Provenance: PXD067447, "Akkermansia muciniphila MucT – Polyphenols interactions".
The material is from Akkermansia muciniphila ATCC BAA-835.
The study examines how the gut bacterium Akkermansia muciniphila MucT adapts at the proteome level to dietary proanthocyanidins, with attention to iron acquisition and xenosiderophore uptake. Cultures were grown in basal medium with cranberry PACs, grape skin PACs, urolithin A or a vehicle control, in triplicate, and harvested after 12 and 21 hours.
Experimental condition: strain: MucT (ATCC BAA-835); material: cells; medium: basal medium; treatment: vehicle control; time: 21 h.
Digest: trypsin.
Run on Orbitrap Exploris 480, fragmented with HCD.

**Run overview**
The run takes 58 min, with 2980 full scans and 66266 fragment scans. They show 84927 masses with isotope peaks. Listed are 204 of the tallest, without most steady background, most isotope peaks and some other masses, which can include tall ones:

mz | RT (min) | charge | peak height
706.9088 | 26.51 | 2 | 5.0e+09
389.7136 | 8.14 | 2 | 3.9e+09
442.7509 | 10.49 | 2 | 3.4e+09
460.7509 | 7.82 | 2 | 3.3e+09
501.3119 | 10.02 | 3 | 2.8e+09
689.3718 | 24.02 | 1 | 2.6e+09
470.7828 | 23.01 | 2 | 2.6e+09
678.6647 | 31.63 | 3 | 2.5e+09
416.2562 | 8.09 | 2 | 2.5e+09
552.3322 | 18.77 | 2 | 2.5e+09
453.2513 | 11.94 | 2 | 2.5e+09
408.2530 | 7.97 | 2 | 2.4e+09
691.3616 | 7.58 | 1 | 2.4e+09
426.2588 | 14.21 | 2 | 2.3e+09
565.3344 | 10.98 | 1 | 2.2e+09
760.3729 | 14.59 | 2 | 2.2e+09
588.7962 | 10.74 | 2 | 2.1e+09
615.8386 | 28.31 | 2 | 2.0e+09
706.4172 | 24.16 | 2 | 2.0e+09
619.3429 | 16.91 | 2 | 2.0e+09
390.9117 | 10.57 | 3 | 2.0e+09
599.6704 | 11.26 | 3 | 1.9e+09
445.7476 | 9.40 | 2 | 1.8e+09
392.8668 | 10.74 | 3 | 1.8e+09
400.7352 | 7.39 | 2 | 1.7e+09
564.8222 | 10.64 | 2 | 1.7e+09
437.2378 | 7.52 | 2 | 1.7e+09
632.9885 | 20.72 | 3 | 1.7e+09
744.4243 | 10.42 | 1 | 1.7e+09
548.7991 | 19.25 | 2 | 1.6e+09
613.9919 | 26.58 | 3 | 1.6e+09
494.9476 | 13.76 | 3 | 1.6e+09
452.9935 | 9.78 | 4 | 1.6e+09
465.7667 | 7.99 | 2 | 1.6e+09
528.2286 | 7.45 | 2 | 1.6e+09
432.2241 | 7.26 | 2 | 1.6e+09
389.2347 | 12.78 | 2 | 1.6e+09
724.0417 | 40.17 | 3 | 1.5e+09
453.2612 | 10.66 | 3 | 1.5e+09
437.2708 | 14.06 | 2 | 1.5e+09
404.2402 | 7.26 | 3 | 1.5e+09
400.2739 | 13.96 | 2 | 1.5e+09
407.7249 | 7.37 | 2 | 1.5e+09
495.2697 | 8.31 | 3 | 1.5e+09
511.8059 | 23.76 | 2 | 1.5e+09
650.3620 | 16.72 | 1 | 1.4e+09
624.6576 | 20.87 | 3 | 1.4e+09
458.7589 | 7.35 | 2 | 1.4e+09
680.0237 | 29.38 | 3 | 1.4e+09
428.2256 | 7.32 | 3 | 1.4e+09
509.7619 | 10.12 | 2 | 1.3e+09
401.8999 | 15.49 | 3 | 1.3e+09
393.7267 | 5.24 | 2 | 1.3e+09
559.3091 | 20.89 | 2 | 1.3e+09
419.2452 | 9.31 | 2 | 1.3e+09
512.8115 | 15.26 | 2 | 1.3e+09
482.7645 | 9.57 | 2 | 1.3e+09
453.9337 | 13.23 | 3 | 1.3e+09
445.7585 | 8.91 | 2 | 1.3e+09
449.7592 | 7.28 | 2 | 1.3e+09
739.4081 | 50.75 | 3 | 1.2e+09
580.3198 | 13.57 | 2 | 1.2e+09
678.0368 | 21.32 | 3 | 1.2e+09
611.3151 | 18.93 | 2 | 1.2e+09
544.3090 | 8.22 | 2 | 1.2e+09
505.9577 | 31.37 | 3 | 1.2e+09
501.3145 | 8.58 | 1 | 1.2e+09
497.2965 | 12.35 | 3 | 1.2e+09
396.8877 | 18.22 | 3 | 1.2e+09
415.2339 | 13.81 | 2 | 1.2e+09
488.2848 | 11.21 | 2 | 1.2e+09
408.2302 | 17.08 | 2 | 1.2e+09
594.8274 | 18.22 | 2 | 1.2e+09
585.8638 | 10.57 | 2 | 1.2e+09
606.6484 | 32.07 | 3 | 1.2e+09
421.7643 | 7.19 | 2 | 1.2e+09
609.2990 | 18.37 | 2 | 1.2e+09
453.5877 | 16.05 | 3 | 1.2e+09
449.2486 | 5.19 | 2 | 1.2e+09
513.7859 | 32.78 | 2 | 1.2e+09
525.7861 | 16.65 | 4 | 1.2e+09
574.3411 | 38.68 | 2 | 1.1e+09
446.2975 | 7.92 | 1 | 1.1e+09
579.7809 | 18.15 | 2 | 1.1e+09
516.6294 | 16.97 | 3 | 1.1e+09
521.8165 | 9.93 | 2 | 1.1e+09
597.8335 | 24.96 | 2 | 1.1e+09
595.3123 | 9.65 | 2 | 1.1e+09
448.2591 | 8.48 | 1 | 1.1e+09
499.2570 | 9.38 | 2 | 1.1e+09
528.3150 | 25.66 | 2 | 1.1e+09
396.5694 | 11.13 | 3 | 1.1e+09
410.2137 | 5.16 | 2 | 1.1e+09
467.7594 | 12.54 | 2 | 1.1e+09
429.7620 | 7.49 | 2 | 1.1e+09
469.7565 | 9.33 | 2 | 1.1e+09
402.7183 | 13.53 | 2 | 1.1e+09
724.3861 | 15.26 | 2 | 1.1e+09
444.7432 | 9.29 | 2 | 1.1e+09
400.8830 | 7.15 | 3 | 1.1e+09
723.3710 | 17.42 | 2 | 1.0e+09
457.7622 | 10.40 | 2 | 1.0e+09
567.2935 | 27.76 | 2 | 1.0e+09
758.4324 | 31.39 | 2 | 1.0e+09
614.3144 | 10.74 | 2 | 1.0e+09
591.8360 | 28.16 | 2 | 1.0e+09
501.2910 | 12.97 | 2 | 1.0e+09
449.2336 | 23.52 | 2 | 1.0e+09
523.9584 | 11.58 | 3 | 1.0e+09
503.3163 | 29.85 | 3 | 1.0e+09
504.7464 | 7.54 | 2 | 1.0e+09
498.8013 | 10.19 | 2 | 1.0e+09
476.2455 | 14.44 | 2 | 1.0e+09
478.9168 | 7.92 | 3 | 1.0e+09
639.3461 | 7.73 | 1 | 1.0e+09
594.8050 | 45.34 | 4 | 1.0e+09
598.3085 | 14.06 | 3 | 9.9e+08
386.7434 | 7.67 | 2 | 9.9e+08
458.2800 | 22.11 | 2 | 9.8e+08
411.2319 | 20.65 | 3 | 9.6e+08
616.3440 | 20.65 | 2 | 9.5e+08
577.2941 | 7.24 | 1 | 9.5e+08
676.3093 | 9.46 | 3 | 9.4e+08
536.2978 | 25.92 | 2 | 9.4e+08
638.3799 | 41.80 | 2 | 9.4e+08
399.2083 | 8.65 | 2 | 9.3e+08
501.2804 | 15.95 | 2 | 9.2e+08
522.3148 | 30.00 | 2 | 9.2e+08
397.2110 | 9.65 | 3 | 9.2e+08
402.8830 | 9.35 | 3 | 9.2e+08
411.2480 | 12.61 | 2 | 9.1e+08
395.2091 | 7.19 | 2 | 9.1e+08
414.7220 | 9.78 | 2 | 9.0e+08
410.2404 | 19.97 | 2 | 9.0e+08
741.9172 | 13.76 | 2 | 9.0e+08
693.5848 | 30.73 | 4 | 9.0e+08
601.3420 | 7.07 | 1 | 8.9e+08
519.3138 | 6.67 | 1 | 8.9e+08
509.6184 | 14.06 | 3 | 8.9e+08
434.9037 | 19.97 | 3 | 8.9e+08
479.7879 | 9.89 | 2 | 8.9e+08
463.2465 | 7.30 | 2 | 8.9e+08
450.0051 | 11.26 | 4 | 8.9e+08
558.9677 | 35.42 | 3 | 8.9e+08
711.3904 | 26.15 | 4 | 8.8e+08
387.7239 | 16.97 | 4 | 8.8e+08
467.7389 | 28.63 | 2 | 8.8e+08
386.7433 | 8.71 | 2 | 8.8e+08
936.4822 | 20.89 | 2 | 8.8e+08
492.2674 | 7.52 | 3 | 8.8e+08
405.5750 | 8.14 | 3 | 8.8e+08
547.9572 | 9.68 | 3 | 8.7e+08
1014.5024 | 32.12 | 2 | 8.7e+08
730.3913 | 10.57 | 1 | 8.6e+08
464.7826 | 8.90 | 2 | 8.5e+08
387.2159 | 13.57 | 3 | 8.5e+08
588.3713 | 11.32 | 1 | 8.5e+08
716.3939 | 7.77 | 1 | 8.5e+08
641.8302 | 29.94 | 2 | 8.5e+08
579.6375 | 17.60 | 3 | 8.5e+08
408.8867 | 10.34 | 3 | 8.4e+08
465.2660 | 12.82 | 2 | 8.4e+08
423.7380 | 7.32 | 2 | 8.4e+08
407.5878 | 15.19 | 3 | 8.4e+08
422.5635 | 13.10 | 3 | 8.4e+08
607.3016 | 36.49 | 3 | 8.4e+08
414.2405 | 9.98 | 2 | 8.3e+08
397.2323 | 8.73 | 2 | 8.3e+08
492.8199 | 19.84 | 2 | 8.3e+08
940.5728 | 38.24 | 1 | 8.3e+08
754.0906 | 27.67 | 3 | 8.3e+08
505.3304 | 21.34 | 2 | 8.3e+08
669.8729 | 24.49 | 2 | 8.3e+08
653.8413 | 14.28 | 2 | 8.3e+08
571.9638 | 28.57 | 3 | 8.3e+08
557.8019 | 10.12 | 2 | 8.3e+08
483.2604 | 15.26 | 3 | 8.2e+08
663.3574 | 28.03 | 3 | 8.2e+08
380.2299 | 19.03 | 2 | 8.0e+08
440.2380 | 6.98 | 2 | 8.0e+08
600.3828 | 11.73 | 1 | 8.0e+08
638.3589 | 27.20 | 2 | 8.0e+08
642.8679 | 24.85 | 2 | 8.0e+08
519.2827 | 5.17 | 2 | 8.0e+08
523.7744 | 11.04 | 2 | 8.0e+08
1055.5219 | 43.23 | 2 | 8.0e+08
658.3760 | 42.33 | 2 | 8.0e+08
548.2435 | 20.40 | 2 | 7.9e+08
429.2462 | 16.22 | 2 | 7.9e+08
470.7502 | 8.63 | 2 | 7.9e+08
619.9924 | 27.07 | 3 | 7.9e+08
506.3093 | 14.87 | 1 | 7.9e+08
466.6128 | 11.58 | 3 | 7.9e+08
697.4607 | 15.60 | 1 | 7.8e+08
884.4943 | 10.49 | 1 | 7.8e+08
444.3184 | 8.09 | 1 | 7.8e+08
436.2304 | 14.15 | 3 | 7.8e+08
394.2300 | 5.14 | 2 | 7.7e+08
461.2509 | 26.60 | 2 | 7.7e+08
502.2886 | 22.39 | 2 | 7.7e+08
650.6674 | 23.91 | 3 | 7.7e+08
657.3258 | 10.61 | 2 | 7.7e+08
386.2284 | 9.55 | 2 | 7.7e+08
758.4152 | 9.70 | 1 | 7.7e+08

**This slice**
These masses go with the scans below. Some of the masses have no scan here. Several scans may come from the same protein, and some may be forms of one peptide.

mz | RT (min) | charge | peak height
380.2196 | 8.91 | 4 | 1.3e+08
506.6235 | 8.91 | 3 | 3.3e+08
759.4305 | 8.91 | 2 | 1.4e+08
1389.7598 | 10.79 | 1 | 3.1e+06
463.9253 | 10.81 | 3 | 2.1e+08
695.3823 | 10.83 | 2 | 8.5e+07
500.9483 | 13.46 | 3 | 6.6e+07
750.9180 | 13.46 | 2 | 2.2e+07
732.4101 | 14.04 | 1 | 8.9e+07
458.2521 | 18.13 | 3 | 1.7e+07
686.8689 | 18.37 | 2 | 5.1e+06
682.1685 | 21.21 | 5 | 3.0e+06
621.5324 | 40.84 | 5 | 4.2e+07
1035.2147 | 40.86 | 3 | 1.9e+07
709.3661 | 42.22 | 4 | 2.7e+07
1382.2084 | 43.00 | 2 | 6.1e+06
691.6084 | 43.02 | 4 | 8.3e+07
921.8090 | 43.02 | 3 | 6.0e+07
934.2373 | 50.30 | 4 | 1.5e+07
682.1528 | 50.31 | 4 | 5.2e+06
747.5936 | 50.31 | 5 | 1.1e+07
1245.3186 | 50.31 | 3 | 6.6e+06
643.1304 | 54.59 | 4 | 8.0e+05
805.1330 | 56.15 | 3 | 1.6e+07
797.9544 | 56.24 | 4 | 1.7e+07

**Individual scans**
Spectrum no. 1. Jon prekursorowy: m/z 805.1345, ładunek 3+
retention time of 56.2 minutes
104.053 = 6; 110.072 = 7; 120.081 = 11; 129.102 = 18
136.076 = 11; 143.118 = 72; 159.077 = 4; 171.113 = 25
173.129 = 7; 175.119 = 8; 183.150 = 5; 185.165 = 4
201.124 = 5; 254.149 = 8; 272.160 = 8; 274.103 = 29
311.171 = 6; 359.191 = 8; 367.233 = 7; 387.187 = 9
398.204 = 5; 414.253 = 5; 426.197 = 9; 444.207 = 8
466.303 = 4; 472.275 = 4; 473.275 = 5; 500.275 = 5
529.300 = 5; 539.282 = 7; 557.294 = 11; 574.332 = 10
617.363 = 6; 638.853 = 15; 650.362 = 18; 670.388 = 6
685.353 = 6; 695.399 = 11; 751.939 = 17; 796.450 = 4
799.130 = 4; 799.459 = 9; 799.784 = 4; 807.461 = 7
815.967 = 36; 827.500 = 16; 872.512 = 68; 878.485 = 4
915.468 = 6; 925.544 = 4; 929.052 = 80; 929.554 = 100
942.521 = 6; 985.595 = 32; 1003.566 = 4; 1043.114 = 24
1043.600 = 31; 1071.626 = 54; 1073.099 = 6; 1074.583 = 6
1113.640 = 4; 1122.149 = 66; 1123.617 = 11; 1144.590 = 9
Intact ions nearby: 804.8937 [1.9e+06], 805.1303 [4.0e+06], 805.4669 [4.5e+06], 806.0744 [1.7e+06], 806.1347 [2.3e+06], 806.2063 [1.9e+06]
Peak assignments:
136.076 Y immonium
143.118 a2
159.077 internal-TG
171.113 b2
175.119 y1
254.149 b3-H2O
272.160 b3
274.103 internal-TGD
311.171 b4-H2O
387.187 internal-ITGD
426.197 b5-H2O
444.207 b5
529.300 a6
539.282 b6-H2O
557.294 b6
574.332 y9^2
638.853 y10^2
650.362 y5
670.388 b7
695.399 y11^2
751.939 y12^2
799.130 p-H2O^3
799.459 p-NH3^3
807.461 y13-NH3^2
815.967 y13^2
872.512 y14^2
878.485 y7
929.052 y15^2
929.554 y15^2 M+1
985.595 y16^2
1043.114 y17^2
1071.626 y18^2
1113.640 y19-NH3^2
1122.149 y19^2
Ranking: {"GITGDILLQLLELRLDNVVYR": "near certain, 99%"}
Protein: Small ribosomal subunit protein uS4 (rpsD, B2UNG3)

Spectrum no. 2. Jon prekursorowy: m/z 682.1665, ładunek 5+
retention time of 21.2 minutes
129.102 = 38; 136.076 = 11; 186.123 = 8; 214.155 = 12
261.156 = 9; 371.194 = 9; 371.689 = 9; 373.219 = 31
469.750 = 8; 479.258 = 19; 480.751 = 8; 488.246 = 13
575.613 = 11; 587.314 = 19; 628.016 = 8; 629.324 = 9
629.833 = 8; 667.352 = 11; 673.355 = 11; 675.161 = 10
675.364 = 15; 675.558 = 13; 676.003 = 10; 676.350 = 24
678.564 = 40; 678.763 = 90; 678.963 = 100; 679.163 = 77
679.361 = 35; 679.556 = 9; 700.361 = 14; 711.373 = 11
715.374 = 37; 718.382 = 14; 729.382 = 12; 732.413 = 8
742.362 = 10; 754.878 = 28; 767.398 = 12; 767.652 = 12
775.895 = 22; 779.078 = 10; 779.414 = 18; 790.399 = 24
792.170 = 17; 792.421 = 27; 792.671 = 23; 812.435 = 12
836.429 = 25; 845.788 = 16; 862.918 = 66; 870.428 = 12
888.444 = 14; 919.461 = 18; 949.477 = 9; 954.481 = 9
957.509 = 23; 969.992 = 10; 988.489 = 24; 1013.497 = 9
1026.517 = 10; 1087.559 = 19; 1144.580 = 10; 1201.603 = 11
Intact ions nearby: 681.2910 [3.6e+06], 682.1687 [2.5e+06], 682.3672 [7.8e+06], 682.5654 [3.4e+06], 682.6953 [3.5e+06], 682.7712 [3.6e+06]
Peak assignments:
129.102 y1-H2O
136.076 Y immonium
186.123 y2-H2O
214.155 a2
261.156 y3
371.194 b7-H2O^2
371.689 b7-NH3^2
629.833 y13^2
678.564 p-H2O^5
678.763 p-NH3^5
678.963 p-NH3^5 M+1
679.163 p-NH3^5 M+2
679.361 y20^3
711.373 y14^2
742.362 b7-NH3
754.878 y15^2
779.078 y23^3
779.414 y23^3 M+1
790.399 y16^2
792.421 b15-NH3^2
845.788 y25^3
954.481 y19^2
1087.559 b32^3
Ranking: {"QLVSHGHITVNGKKTNIASYSCRPGDVIAVGGK": "very likely, 90%"}
Protein: Small ribosomal subunit protein uS4 (rpsD, B2UNG3)

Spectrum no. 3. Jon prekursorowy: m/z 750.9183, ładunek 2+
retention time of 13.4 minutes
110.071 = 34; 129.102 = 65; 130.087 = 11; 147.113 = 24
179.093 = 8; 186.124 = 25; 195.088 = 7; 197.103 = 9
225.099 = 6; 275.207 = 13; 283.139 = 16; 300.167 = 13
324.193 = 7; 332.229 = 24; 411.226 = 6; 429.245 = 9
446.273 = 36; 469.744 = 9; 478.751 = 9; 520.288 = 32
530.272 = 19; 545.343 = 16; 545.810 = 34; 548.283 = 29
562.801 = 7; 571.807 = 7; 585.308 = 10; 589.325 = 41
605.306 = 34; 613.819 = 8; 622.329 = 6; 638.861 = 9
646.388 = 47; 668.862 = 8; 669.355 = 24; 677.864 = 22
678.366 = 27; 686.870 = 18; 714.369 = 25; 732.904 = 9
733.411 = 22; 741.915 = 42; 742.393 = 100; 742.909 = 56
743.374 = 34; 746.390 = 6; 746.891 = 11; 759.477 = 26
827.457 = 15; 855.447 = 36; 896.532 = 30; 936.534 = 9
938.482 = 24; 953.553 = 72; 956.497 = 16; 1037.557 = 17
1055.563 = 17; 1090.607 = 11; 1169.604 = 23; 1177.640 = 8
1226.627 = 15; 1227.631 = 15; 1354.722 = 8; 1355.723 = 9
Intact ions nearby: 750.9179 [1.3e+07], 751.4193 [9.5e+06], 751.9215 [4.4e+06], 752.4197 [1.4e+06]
Peak assignments:
110.071 H immonium
129.102 y1-H2O
130.087 y1-NH3
147.113 y1
186.124 internal-GK
195.088 internal-HG
197.103 internal-SH-CO
225.099 internal-SH
275.207 y2
300.167 internal-NGK
324.193 b3
332.229 y3
411.226 b4
429.245 y4-NH3
446.273 y4
469.744 b9-H2O^2
478.751 b9^2
520.288 a5
530.272 b5-H2O
545.343 y5
545.810 y10^2
548.283 b5
585.308 b11^2
589.325 y11^2
605.306 b6
613.819 b12^2
638.861 y12^2
646.388 y6
668.862 b13-H2O^2
669.355 b13-NH3^2
677.864 b13^2
678.366 b13^2 M+1
741.915 p-H2O^2
759.477 y7
827.457 a8
855.447 b8
896.532 y8
936.534 y9-NH3
938.482 b9-H2O
953.553 y9
956.497 b9
1037.557 b10-H2O
1055.563 b10
1090.607 y10
1169.604 b11
1177.640 y11
1226.627 b12
1227.631 b12 M+1
1354.722 b13
1355.723 b13 M+1
Ranking: {"[-17.0265]-QLVSHGHITVNGKK": "near certain, 99%"}
Protein: Small ribosomal subunit protein uS4 (rpsD, B2UNG3)

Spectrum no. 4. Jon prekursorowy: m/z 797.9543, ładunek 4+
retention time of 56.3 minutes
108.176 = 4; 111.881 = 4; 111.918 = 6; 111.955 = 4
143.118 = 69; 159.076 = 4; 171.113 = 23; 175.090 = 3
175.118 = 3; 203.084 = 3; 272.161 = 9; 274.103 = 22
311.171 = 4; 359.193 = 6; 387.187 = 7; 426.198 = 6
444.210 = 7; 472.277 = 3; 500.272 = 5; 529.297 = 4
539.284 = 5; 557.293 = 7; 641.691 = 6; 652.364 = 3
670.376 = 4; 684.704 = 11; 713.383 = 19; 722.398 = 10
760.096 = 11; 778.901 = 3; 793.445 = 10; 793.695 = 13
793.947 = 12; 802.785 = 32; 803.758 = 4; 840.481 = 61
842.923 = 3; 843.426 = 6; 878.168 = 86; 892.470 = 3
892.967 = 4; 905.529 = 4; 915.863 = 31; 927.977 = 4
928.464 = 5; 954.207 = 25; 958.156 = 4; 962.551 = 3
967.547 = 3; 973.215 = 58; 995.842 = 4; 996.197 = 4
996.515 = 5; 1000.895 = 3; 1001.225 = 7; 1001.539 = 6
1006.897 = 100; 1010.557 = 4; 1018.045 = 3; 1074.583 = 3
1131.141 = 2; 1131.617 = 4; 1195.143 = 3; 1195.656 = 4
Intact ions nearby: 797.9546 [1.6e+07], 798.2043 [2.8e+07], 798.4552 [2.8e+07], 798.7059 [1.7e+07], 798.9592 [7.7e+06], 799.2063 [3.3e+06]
Against scan 1, this peptide measures about 775.41 Da heavier. Recurring here: scan 1's b2, b3, b5, b6, b7 and y1.
Peak assignments:
143.118 a2
159.076 internal-TG
171.113 b2
175.118 y1
272.161 b3
274.103 internal-TGD
311.171 b4-H2O
387.187 internal-ITGD
426.198 b5-H2O
444.210 b5
529.297 a6
539.284 b6-H2O
557.293 b6
641.691 y16^3
652.364 b7-H2O
670.376 b7
684.704 y17^3
713.383 y12^2
722.398 y18^3
760.096 y19^3
793.445 p-H2O^4
793.695 p-NH3^4
793.947 p-NH3^4 M+1
802.785 y20^3
840.481 y21^3
878.168 y22^3
915.863 y23^3
954.207 y24^3
973.215 y25^3
1006.897 y26^3
1018.045 y17-NH3^2
1074.583 y18-NH3^2
1195.143 y20-NH3^2
Ranking: {"GITGDILLQLLELRLDNVVYRLGFSNTR": "very likely, 90%"}
Protein: Small ribosomal subunit protein uS4 (rpsD, B2UNG3)

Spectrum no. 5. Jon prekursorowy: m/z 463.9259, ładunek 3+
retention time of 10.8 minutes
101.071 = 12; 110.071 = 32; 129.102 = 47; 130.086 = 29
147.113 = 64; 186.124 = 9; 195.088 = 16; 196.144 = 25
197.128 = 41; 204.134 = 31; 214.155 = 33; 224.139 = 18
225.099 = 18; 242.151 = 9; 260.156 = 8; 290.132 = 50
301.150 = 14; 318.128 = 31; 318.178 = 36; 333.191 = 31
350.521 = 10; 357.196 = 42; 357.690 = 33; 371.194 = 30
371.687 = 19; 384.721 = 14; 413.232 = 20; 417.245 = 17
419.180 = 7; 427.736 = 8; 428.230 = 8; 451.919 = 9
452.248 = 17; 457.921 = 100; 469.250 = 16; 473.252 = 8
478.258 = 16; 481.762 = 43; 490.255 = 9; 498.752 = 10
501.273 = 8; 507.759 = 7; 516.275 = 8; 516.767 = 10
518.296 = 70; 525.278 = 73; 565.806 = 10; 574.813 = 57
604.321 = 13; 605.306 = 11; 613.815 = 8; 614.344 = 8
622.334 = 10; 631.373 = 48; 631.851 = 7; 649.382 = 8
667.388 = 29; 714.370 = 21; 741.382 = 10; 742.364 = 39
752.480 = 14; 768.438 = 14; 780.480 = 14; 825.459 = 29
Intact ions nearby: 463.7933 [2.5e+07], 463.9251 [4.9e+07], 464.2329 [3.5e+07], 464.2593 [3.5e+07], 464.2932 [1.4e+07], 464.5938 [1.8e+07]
Peak assignments:
101.071 a1
110.071 H immonium
129.102 y1-H2O
130.086 y1-NH3
147.113 y1
186.124 y2-H2O
195.088 internal-HG
204.134 y2
214.155 a2
224.139 b2-H2O
225.099 internal-SH
242.151 b2
301.150 y3-NH3
318.178 y3
350.521 y10^3
371.194 b7-H2O^2
371.687 b7-NH3^2
384.721 y7^2
413.232 y8^2
417.245 y4
419.180 internal-SHGH
427.736 b8-H2O^2
428.230 b8-NH3^2
457.921 p-H2O^3
473.252 y9-NH3^2
478.258 b9-H2O^2
481.762 y9^2
501.273 y5-NH3
516.275 y10-H2O^2
516.767 y10-NH3^2
518.296 y5
525.278 y10^2
565.806 y11-H2O^2
574.813 y11^2
604.321 b6-H2O
605.306 b6-NH3
613.815 b12-NH3^2
614.344 y6-NH3
622.334 b6
631.373 y6
741.382 b7-H2O
742.364 b7-NH3
768.438 y7
825.459 y8
Ranking: {"QLVSHGHITVNGK": "near certain, 99%"}
Protein: Small ribosomal subunit protein uS4 (rpsD, B2UNG3)

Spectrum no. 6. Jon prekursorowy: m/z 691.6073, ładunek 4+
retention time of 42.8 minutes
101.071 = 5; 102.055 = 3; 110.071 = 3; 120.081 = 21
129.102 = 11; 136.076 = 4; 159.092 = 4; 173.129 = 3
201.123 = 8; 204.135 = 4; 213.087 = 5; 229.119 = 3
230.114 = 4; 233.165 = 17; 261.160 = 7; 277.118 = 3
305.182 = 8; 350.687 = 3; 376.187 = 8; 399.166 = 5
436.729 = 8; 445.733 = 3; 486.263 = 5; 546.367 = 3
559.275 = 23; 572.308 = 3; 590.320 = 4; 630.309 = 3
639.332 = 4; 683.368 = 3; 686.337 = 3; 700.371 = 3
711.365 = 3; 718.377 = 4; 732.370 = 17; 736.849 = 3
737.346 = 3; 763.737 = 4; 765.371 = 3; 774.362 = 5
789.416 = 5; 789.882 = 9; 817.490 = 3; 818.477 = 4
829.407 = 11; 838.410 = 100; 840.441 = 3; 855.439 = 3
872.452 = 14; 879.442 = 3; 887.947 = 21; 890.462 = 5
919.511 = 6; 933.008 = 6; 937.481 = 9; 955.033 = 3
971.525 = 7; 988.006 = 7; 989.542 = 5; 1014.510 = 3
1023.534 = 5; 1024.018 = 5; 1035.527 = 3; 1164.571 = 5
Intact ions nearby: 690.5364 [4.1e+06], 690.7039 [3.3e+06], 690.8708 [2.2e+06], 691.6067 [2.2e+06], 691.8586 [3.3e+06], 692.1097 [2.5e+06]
Peak assignments:
101.071 Q immonium
102.055 E immonium
120.081 F immonium
129.102 y1-H2O
159.092 W immonium
201.123 y4-NH3^2
204.135 y2
213.087 internal-PD
229.119 internal-LD
230.114 internal-TQ
233.165 a2
261.160 b2
305.182 y3
376.187 b3
399.166 internal-PDW
546.367 y5
559.275 y14^3
572.308 b5-H2O
590.320 b5
639.332 y11^2
700.371 b6-H2O
718.377 b6
732.370 y12^2
789.416 b7
789.882 y13^2
817.490 y7
829.407 y14-H2O^2
838.410 y14^2
872.452 b8-H2O
887.947 y15^2
890.462 b8
937.481 y16^2
971.525 b9-H2O
988.006 y17^2
1014.510 y18-H2O^2
1035.527 y9
1164.571 y10
Ranking: {"FLDLTQATVVPDWLECDRDKLTGK": "near certain, 99%"}
Protein: Small ribosomal subunit protein uS4 (rpsD, B2UNG3)

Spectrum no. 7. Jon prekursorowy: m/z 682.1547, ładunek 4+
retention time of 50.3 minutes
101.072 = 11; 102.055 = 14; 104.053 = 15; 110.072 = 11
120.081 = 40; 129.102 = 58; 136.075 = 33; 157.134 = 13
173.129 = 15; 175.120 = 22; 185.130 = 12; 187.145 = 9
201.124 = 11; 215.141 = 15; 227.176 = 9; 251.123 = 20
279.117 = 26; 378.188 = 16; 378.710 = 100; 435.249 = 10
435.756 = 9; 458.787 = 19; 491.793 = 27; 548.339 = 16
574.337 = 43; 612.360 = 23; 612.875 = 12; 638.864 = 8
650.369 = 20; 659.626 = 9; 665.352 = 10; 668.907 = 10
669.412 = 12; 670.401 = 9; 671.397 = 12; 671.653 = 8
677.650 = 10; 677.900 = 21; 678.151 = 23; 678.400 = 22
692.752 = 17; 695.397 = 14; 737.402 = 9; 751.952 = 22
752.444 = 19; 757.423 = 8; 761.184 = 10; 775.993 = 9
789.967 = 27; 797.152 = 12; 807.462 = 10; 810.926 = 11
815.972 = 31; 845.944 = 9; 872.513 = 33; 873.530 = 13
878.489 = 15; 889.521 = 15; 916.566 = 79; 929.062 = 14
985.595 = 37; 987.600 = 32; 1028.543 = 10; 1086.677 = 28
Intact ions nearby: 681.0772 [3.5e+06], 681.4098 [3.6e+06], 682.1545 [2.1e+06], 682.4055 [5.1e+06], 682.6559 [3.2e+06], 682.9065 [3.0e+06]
Against scan 1, this peptide measures about 312.21 Da heavier. Shared peaks include scan 1's y9^2, y10^2, y11^2, y12^2, y13^2, y14^2, y15^2 and y16^2.
Peak assignments:
101.072 Q immonium
102.055 E immonium
136.075 Y immonium
175.120 y1
187.145 internal-IT-CO
215.141 internal-IT
227.176 internal-IL
378.710 b7^2
435.249 b8^2
491.793 b9^2
548.339 b10^2
574.337 y9^2
612.360 b11^2
638.864 y10^2
650.369 y5
668.907 b12^2
669.412 b12^2 M+1
677.650 p-H2O^4
677.900 p-NH3^4
678.151 p-NH3^4 M+1
678.400 p-NH3^4 M+2
692.752 b18^3
695.397 y11^2
751.952 y12^2
789.967 b14^2
807.462 y13-NH3^2
815.972 y13^2
872.513 y14^2
878.489 y7
929.062 y15^2
985.595 y16^2
Ranking: {"RRGITGDILLQLLELRLDNVVYR": "near certain, 99%"}
Protein: Small ribosomal subunit protein uS4 (rpsD, B2UNG3)

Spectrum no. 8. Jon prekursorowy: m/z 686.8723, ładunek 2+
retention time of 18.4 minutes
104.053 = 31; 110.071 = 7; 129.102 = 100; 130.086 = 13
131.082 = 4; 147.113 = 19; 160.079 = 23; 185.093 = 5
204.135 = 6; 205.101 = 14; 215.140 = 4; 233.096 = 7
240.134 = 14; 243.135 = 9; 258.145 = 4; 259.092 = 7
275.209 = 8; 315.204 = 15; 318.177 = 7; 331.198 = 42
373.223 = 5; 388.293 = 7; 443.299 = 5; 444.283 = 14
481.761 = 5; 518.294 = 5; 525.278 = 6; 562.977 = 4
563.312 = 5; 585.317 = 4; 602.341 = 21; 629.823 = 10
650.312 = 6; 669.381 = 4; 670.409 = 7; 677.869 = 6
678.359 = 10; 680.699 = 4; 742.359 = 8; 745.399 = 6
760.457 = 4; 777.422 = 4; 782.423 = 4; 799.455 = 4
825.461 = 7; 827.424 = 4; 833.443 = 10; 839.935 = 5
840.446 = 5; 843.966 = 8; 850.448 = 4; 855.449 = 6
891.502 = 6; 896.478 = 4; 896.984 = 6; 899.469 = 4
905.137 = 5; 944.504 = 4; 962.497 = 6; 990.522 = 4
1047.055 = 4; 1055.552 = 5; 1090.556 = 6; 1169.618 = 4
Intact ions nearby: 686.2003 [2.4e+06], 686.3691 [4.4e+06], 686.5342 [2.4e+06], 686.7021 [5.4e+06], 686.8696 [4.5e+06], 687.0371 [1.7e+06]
Against scan 5, this peptide measures about 17.03 Da lighter. The peaks in common include scan 5's y1, y2, y3, y5, y8, y9^2 and y10^2.
Peak assignments:
110.071 H immonium
129.102 y1-H2O
130.086 y1-NH3
147.113 y1
204.135 y2
318.177 y3
481.761 y9^2
518.294 y5
525.278 y10^2
677.869 p-H2O^2
678.359 p-NH3^2
742.359 b7
825.461 y8
855.449 b8
944.504 y9-H2O
1055.552 b10
1169.618 b11
Ranking: {"[-17.0265]-QLVSHGHITVNGK": "near certain, 99%"}
Protein: Small ribosomal subunit protein uS4 (rpsD, B2UNG3)

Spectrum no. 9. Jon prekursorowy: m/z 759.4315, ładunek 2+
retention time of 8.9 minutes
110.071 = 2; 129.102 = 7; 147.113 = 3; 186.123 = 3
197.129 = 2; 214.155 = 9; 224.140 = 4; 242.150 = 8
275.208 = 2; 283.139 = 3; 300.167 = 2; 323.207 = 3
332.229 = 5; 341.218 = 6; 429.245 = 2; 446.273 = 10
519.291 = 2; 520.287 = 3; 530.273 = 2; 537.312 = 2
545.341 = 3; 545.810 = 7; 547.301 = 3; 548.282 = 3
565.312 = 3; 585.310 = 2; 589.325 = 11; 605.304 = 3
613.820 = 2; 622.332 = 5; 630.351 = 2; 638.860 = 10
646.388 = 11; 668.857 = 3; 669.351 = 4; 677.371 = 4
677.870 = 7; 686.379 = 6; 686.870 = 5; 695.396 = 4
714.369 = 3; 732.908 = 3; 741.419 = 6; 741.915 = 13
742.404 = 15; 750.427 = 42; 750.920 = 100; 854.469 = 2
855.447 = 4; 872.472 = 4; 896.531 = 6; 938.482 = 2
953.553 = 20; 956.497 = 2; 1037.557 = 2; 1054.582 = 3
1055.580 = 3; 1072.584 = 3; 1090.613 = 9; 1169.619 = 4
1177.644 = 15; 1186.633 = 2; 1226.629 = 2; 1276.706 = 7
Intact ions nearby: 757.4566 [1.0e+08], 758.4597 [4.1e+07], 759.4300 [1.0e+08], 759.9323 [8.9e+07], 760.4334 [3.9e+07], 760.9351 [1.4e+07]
Relative to scan 3, the neutral mass is about 17.03 Da heavier. Recurring here: scan 3's y6, y8, y9, y10, y10^2, y11, y11^2 and y12^2. Shifted by that mass: scan 3's b3 to 341.218, b5 to 565.312, b6 to 622.332, b8 to 872.472, b10 to 1072.584.
Peak assignments:
110.071 H immonium
129.102 y1-H2O
147.113 y1
186.123 internal-GK
214.155 a2
224.140 b2-H2O
242.150 b2
275.208 y2
300.167 internal-NGK
323.207 b3-H2O
332.229 y3
341.218 b3
429.245 y4-NH3
446.273 y4
537.312 a5
545.341 y5
545.810 y10^2
547.301 b5-H2O
548.282 b5-NH3
565.312 b5
585.310 b11-NH3^2
589.325 y11^2
605.304 b6-NH3
613.820 b12-NH3^2
622.332 b6
630.351 y12-NH3^2
638.860 y12^2
646.388 y6
677.371 b13-H2O^2
677.870 b13-NH3^2
686.379 b13^2
695.396 y13^2
750.427 p-H2O^2
750.920 p-NH3^2
854.469 b8-H2O
855.447 b8-NH3
872.472 b8
896.531 y8
953.553 y9
956.497 b9-NH3
1054.582 b10-H2O
1055.580 b10-H2O M+1
1072.584 b10
1090.613 y10
1177.644 y11
1186.633 b11
1226.629 b12-NH3
1276.706 y12
Ranking: {"QLVSHGHITVNGKK": "near certain, 99%"}
Protein: Small ribosomal subunit protein uS4 (rpsD, B2UNG3)

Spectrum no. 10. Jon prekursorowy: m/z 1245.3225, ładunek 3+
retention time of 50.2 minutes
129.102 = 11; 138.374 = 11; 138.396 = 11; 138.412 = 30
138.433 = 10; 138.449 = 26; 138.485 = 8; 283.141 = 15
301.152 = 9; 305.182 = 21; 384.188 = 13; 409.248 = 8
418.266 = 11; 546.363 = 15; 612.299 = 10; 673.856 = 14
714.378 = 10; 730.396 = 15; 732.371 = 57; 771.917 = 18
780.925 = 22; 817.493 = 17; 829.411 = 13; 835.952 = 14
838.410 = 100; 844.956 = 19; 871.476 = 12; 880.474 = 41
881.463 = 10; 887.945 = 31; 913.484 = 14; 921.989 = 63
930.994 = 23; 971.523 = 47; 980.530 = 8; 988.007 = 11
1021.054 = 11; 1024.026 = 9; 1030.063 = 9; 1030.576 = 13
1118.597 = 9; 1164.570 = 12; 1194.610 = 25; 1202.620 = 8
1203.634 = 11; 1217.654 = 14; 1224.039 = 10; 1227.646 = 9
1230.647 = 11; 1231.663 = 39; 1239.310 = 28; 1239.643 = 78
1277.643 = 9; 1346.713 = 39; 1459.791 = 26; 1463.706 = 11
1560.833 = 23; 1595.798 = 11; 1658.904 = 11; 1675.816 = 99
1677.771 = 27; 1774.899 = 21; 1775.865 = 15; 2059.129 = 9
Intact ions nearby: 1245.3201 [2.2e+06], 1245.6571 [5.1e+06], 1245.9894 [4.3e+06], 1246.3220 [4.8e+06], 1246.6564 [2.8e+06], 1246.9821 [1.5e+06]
Against scan 6, the neutral mass is about 970.55 Da heavier. Shared peaks include scan 6's y3, y5, y7, y10, y12^2, y14^2, y15^2 and y17^2. Moved by the same mass: that scan's b3 to 1346.713 (b12 here), b5 to 1560.833 (b14 here).
Peak assignments:
129.102 y1-H2O
283.141 internal-TQA-H2O
301.152 internal-TQA
305.182 y3
409.248 y7^2
418.266 y4
546.363 y5
673.856 b12^2
714.378 b7
730.396 b13^2
732.371 y12^2
771.917 b14-H2O^2
780.925 b14^2
817.493 y7
829.411 y14-H2O^2
835.952 b15-H2O^2
838.410 y14^2
844.956 b15^2
871.476 b16-H2O^2
880.474 b16^2
887.945 y15^2
921.989 b17-H2O^2
930.994 b17^2
971.523 b9
980.530 b18^2
988.007 y17^2
1021.054 b19-H2O^2
1030.063 b19^2
1118.597 b10
1164.570 y10
1194.610 y21^2
1231.663 b11
1239.310 p-H2O^3
1239.643 p-NH3^3
1277.643 y11
1346.713 b12
1459.791 b13
1560.833 b14
1675.816 y14
1774.899 y15
2059.129 b19
Ranking: {"ASSQQLVTRFLDLTQATVVPDWLECDRDKLTGK": "very likely, 90%"}
Protein: Small ribosomal subunit protein uS4 (rpsD, B2UNG3)

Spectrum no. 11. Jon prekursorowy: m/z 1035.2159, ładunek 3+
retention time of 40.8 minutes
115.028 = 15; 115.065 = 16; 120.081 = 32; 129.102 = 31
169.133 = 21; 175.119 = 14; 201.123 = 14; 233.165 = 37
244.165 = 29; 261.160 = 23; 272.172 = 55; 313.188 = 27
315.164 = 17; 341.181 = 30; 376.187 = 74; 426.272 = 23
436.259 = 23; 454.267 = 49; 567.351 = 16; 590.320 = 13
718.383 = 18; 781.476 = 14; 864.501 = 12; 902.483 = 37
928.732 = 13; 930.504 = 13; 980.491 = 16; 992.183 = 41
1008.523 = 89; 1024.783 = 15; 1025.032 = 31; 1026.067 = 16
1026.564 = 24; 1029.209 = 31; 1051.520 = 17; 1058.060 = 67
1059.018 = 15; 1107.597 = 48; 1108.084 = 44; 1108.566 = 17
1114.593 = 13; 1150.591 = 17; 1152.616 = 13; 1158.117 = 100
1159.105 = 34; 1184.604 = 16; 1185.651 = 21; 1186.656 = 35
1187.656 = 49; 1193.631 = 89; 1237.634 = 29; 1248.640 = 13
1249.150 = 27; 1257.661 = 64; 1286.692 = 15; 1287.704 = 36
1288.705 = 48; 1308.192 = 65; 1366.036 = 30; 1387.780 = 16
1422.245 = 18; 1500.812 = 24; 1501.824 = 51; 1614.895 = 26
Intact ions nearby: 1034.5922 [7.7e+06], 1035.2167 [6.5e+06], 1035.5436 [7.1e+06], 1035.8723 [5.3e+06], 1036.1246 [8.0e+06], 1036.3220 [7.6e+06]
Against scan 6, the neutral mass is about 340.23 Da heavier. The peaks in common include that scan's b2, b3, b5 and b6. Shifted by that mass, divided by the ion's charge: that scan's y12^2 to 902.483 (y15^2 here), y14^2 to 1008.523 (y17^2 here), y15^2 to 1058.060 (y18^2 here), y16^2 to 1107.597 (y19^2 here), y17^2 to 1158.117 (y20^2 here).
Peak assignments:
120.081 F immonium
175.119 y1
201.123 internal-TV
233.165 a2
261.160 b2
376.187 b3
590.320 b5
718.383 b6
902.483 y15^2
1008.523 y17^2
1029.209 p-H2O^3
1058.060 y18^2
1107.597 y19^2
1158.117 y20^2
1185.651 b11
1193.631 y21^2
1248.640 y22-H2O^2
1249.150 y22-NH3^2
1257.661 y22^2
1308.192 y23^2
1422.245 y25^2
Ranking: {"FLDLTQATVVPDWLECDRDKLTGKIAR": "very likely, 90%"}
Protein: Small ribosomal subunit protein uS4 (rpsD, B2UNG3)

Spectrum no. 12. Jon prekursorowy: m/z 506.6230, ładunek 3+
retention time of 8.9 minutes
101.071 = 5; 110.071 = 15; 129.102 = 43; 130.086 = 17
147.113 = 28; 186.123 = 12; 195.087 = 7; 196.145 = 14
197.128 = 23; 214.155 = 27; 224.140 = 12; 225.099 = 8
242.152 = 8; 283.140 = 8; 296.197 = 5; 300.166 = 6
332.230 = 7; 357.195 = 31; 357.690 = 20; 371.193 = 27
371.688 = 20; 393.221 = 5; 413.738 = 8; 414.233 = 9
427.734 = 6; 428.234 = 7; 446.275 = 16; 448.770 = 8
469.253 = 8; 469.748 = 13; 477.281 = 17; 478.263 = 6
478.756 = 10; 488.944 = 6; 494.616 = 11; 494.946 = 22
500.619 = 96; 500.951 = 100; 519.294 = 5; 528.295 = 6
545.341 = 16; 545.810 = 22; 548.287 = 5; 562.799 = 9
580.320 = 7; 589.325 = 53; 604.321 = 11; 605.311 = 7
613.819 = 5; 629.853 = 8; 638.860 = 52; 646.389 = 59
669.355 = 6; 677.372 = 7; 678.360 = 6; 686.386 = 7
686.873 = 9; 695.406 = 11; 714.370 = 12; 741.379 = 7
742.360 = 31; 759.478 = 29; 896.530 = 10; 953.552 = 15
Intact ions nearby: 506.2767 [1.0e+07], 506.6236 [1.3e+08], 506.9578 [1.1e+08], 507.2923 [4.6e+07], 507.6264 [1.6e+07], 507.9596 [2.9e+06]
The same neutral mass as scan 9, at another charge and at about the same time. Shared peaks include that scan's y5, y6, y8, y9, y10^2, y11^2, y12^2 and y13^2.
Peak assignments:
101.071 a1
110.071 H immonium
129.102 y1-H2O
130.086 y1-NH3
147.113 y1
186.123 internal-GK
195.087 internal-HG
214.155 a2
224.140 b2-H2O
225.099 internal-SH
242.152 b2
300.166 internal-NGK
332.230 y3
371.193 b7-H2O^2
371.688 b7-NH3^2
393.221 y11^3
427.734 b8-H2O^2
446.275 y4
448.770 y8^2
477.281 y9^2
478.263 b9-H2O^2
478.756 b9-NH3^2
500.619 p-H2O^3
500.951 p-NH3^3
545.341 y5
545.810 y10^2
548.287 b5-NH3
580.320 y11-H2O^2
589.325 y11^2
604.321 b6-H2O
605.311 b6-NH3
613.819 b12-NH3^2
629.853 y12-H2O^2
638.860 y12^2
646.389 y6
677.372 b13-H2O^2
686.386 b13^2
695.406 y13^2
741.379 b7-H2O
742.360 b7-NH3
759.478 y7
896.530 y8
953.552 y9
Ranking: {"QLVSHGHITVNGKK": "near certain, 99%"}
Protein: Small ribosomal subunit protein uS4 (rpsD, B2UNG3)

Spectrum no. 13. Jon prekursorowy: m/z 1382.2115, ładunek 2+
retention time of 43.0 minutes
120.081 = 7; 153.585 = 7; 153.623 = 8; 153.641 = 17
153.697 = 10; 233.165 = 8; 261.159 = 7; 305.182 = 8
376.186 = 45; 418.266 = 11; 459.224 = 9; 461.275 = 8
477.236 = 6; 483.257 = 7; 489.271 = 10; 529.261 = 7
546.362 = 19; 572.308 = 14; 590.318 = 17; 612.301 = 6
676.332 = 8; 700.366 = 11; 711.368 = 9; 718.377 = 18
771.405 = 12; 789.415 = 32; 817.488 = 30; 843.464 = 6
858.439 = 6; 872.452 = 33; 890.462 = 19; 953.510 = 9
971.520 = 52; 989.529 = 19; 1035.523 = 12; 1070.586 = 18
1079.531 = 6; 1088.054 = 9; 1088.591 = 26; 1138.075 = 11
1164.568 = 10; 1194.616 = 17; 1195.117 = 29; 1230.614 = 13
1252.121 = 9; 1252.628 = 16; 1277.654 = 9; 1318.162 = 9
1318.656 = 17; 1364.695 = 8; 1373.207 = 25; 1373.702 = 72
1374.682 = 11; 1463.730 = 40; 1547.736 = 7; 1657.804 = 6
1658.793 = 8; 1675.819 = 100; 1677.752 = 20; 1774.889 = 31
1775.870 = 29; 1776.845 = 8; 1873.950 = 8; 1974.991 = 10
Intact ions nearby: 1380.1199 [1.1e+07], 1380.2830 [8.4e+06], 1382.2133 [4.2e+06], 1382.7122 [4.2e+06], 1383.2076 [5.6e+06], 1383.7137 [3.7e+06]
Same neutral mass as scan 6, at another charge and at about the same time. The peaks in common include scan 6's b6, b7, b8, y3, y5, y7, y9 and y10.
Peak assignments:
120.081 F immonium
233.165 a2
261.159 b2
305.182 y3
376.186 b3
418.266 y4
461.275 a4
489.271 b4
546.362 y5
572.308 b5-H2O
590.318 b5
700.366 b6-H2O
718.377 b6
771.405 b7-H2O
789.415 b7
817.488 y7
872.452 b8-H2O
890.462 b8
971.520 b9-H2O
989.529 b9
1035.523 y9
1070.586 b10-H2O
1088.591 b10
1138.075 y20^2
1164.568 y10
1194.616 y21^2
1195.117 y21^2 M+1
1252.121 y22^2
1252.628 y22^2 M+1
1277.654 y11
1373.207 p-H2O^2
1373.702 p-NH3^2
1463.730 y12
1657.804 y14-H2O
1658.793 y14-NH3
1675.819 y14
1774.889 y15
1873.950 y16
1974.991 y17
Ranking: {"FLDLTQATVVPDWLECDRDKLTGK": "near certain, 99%"}
Protein: Small ribosomal subunit protein uS4 (rpsD, B2UNG3)

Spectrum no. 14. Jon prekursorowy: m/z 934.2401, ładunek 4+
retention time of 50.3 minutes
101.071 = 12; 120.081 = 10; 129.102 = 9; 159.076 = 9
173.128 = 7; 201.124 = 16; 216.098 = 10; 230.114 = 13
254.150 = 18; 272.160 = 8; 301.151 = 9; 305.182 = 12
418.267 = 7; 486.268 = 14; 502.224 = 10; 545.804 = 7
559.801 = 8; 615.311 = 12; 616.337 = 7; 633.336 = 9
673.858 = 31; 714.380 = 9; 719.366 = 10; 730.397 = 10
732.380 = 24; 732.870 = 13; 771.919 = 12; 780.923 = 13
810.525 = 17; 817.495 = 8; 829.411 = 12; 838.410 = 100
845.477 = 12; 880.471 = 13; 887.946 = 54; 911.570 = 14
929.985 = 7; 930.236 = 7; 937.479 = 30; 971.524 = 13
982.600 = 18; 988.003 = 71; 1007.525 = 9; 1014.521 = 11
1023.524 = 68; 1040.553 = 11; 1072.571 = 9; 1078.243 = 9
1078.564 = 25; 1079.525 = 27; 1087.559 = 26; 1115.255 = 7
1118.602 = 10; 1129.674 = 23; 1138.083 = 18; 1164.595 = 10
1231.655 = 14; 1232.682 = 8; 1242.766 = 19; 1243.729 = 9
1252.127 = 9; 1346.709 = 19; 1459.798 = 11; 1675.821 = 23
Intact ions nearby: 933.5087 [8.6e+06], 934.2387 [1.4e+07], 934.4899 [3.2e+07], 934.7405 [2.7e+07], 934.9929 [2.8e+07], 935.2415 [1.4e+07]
The same neutral mass as scan 10, in a different charge state and at about the same time. The peaks in common include scan 10's y3, y4, y7, y12^2, y14, y14^2, y15^2 and y17^2.
Peak assignments:
101.071 Q immonium
120.081 F immonium
129.102 y1-H2O
159.076 b2
201.124 y4-NH3^2
216.098 internal-SQ
230.114 internal-TQ
254.150 internal-ATV-H2O
272.160 internal-ATV
301.151 internal-TQA
305.182 y3
418.267 y4
486.268 b9^2
502.224 b5
559.801 b10^2
615.311 b6
616.337 b11^2
673.858 b12^2
714.380 b7
730.397 b13^2
732.380 y12^2
771.919 b14-H2O^2
780.923 b14^2
817.495 y7
829.411 y14-H2O^2
838.410 y14^2
880.471 b16^2
887.946 y15^2
929.985 p-NH3^4
930.236 p-NH3^4 M+1
937.479 y16^2
971.524 b9
988.003 y17^2
1007.525 y26^3
1014.521 y18-H2O^2
1023.524 y18^2
1040.553 y27^3
1078.243 y28^3
1087.559 y19^2
1118.602 b10
1138.083 y20^2
1252.127 y22^2
1346.709 b12
1459.798 b13
1675.821 y14
Ranking: {"ASSQQLVTRFLDLTQATVVPDWLECDRDKLTGK": "near certain, 99%"}
Protein: Small ribosomal subunit protein uS4 (rpsD, B2UNG3)
Another precursor seems to contribute: VAVNEILFATPAVAAIIR (2+), giving y8 810.525, y9 911.570, y10 982.600, y11 1129.674, y12 1242.766

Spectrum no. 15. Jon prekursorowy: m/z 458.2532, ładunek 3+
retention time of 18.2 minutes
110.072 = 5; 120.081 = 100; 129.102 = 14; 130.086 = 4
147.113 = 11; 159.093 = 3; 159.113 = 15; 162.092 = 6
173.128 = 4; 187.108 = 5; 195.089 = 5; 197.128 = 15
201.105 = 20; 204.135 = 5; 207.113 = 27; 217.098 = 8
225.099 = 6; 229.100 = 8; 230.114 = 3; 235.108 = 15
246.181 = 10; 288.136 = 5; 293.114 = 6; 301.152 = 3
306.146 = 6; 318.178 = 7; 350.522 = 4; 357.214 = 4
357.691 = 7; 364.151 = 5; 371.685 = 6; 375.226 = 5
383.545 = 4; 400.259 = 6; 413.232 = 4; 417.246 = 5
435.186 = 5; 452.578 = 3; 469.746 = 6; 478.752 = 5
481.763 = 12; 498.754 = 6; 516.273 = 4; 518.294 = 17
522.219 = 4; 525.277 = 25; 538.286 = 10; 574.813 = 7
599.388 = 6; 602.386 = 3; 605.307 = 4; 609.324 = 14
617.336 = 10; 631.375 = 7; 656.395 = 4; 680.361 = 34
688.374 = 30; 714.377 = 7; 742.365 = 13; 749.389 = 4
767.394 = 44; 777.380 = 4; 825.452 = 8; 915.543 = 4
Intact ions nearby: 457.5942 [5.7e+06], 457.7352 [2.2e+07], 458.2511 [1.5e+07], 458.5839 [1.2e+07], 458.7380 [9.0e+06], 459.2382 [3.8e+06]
Same neutral mass as scan 8, at another charge and at about the same time. Recurring here: that scan's b7, y1, y2, y3, y5, y8, y9^2 and y10^2.
Peak assignments:
110.072 H immonium
129.102 y1-H2O
130.086 y1-NH3
147.113 y1
187.108 y2-NH3
197.128 a2
204.135 y2
207.113 b2-H2O
301.152 y3-NH3
318.178 y3
350.522 y10^3
371.685 b7^2
383.545 y11^3
413.232 y8^2
417.246 y4
452.578 p-NH3^3
469.746 b9-H2O^2
478.752 b9^2
481.763 y9^2
516.273 y10-H2O^2
518.294 y5
525.277 y10^2
574.813 y11^2
605.307 b6
631.375 y6
742.365 b7
825.452 y8
Ranking: {"[-17.0265]-QLVSHGHITVNGK": "very likely, 90%"}
Protein: Small ribosomal subunit protein uS4 (rpsD, B2UNG3)
Another precursor seems to contribute: FSAAYEVK (2+), giving b2 235.108, y2 246.181, b3 306.146, y3 375.226, y4 538.286, y5 609.324, y6 680.361, y7 767.394

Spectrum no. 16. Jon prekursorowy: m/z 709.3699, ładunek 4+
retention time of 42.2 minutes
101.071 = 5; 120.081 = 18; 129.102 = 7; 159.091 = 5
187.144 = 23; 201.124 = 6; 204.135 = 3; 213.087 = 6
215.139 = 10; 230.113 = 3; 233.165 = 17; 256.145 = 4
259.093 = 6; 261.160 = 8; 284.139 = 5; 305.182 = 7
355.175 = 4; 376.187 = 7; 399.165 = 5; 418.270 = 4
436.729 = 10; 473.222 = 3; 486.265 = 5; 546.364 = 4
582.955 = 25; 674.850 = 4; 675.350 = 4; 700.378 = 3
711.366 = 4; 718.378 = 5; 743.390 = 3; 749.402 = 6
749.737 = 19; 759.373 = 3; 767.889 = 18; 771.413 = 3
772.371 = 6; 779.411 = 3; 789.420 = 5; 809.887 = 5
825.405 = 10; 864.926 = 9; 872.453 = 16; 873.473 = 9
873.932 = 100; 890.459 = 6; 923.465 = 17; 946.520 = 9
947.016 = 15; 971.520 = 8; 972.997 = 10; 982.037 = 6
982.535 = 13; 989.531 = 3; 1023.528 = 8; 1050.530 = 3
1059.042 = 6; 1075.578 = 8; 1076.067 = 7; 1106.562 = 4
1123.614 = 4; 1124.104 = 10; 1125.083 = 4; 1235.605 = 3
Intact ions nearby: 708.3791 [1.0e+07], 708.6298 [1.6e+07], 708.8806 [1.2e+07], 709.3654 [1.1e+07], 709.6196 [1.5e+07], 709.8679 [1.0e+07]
Against scan 13, this peptide measures about 71.04 Da heavier. The peaks in common include that scan's b3, b6, b7, b8, b9, y3, y4 and y5. Moved by the same mass: scan 13's y9 to 1106.562, y10 to 1235.605.
Peak assignments:
101.071 Q immonium
120.081 F immonium
129.102 y1-H2O
159.091 W immonium
187.144 internal-LT-CO
201.124 y4-NH3^2
204.135 y2
213.087 internal-PD
215.139 internal-LT
230.113 internal-TQ
233.165 a2
261.160 b2
305.182 y3
376.187 b3
399.165 internal-PDW
418.270 y4
546.364 y5
582.955 y14^3
674.850 y11^2
675.350 y11^2 M+1
718.378 b6
759.373 y12-NH3^2
767.889 y12^2
771.413 b7-H2O
789.420 b7
825.405 y13^2
864.926 y14-H2O^2
872.453 b8-H2O
873.932 y14^2
890.459 b8
923.465 y15^2
971.520 b9-H2O
972.997 y16^2
989.531 b9
1023.528 y17^2
1050.530 y18-NH3^2
1059.042 y18^2
1106.562 y9
1235.605 y10
Ranking: {"FLDLTQATVVPDWLEC[+71.0371]DRDKLTGK": "likely, 70%"}
Protein: Small ribosomal subunit protein uS4 (rpsD, B2UNG3), if the peptide is right

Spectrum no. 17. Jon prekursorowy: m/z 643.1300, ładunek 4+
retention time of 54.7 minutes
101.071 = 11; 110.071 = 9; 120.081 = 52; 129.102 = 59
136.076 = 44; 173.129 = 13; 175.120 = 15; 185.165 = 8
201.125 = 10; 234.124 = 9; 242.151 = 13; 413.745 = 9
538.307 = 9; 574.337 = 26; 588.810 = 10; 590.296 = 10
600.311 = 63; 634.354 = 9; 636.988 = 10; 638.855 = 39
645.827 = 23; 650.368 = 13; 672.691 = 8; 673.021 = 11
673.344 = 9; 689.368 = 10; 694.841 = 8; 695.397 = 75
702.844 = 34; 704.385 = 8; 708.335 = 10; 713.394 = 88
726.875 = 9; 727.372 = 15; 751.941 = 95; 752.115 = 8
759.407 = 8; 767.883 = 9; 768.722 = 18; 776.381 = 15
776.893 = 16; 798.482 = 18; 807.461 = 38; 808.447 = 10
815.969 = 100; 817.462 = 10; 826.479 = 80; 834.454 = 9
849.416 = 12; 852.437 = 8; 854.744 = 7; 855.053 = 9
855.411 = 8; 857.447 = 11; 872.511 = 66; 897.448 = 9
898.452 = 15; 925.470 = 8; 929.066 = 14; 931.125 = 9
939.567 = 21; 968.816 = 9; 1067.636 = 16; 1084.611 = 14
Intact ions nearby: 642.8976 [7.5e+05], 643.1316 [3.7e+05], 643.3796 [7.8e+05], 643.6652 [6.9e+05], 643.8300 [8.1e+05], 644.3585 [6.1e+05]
Relative to scan 7, this peptide measures about 156.10 Da lighter. Shared peaks include scan 7's y5, y9^2, y10^2, y11^2, y12^2, y13^2, y14^2 and y15^2. Moved by the same mass, divided by the ion's charge: that scan's b9^2 to 413.745 (b8^2 here).
Peak assignments:
101.071 Q immonium
136.076 Y immonium
175.120 y1
242.151 internal-LQ
413.745 b8^2
574.337 y9^2
600.311 b6
638.855 y10^2
650.368 y5
695.397 y11^2
713.394 b7
751.941 y12^2
798.482 a8
807.461 y13-NH3^2
815.969 y13^2
826.479 b8
872.511 y14^2
929.066 y15^2
939.567 b9
1067.636 b10
Ranking: {"RGITGDILLQLLELRLDNVVYR": "very likely, 90%"}
Protein: Small ribosomal subunit protein uS4 (rpsD, B2UNG3)

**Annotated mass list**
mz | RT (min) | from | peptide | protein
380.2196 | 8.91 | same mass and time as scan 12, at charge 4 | QLVSHGHITVNGKK | rpsD
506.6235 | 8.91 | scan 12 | QLVSHGHITVNGKK | rpsD
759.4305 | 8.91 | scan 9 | QLVSHGHITVNGKK | rpsD
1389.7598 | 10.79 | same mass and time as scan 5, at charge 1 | QLVSHGHITVNGK | rpsD
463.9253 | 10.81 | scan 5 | QLVSHGHITVNGK | rpsD
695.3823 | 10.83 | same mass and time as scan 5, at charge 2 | QLVSHGHITVNGK | rpsD
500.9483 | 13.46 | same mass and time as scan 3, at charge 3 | [-17.0265]-QLVSHGHITVNGKK | rpsD
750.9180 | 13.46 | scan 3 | [-17.0265]-QLVSHGHITVNGKK | rpsD
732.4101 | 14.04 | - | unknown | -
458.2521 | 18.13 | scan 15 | [-17.0265]-QLVSHGHITVNGK | rpsD
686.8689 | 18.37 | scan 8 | [-17.0265]-QLVSHGHITVNGK | rpsD
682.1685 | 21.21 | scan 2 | QLVSHGHITVNGKKTNIASYSCRPGDVIAVGGK | rpsD
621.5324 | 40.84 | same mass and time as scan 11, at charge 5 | FLDLTQATVVPDWLECDRDKLTGKIAR | rpsD
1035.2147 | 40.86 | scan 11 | FLDLTQATVVPDWLECDRDKLTGKIAR | rpsD
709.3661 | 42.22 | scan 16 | FLDLTQATVVPDWLEC[+71.0371]DRDKLTGK (uncertain) | rpsD, if the peptide is right
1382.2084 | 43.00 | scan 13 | FLDLTQATVVPDWLECDRDKLTGK | rpsD
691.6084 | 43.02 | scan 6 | FLDLTQATVVPDWLECDRDKLTGK | rpsD
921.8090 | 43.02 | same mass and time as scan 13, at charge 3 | FLDLTQATVVPDWLECDRDKLTGK | rpsD
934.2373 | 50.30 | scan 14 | ASSQQLVTRFLDLTQATVVPDWLECDRDKLTGK | rpsD
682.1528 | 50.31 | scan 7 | RRGITGDILLQLLELRLDNVVYR | rpsD
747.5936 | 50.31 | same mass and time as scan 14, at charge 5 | ASSQQLVTRFLDLTQATVVPDWLECDRDKLTGK | rpsD
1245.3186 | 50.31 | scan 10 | ASSQQLVTRFLDLTQATVVPDWLECDRDKLTGK | rpsD
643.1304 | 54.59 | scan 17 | RGITGDILLQLLELRLDNVVYR | rpsD
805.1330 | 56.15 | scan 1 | GITGDILLQLLELRLDNVVYR | rpsD
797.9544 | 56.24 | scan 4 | GITGDILLQLLELRLDNVVYRLGFSNTR | rpsD

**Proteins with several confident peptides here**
- Scans 1, 2, 3, 4, 5, 6, 7, 8, 9, 10, 11, 12, 13, 14, 15 and 17: 10 peptides of Small ribosomal subunit protein uS4 (rpsD, B2UNG3). These scans cover residues 79-108 and 113-181 of its 203 residues. Scan 16 may belong here too.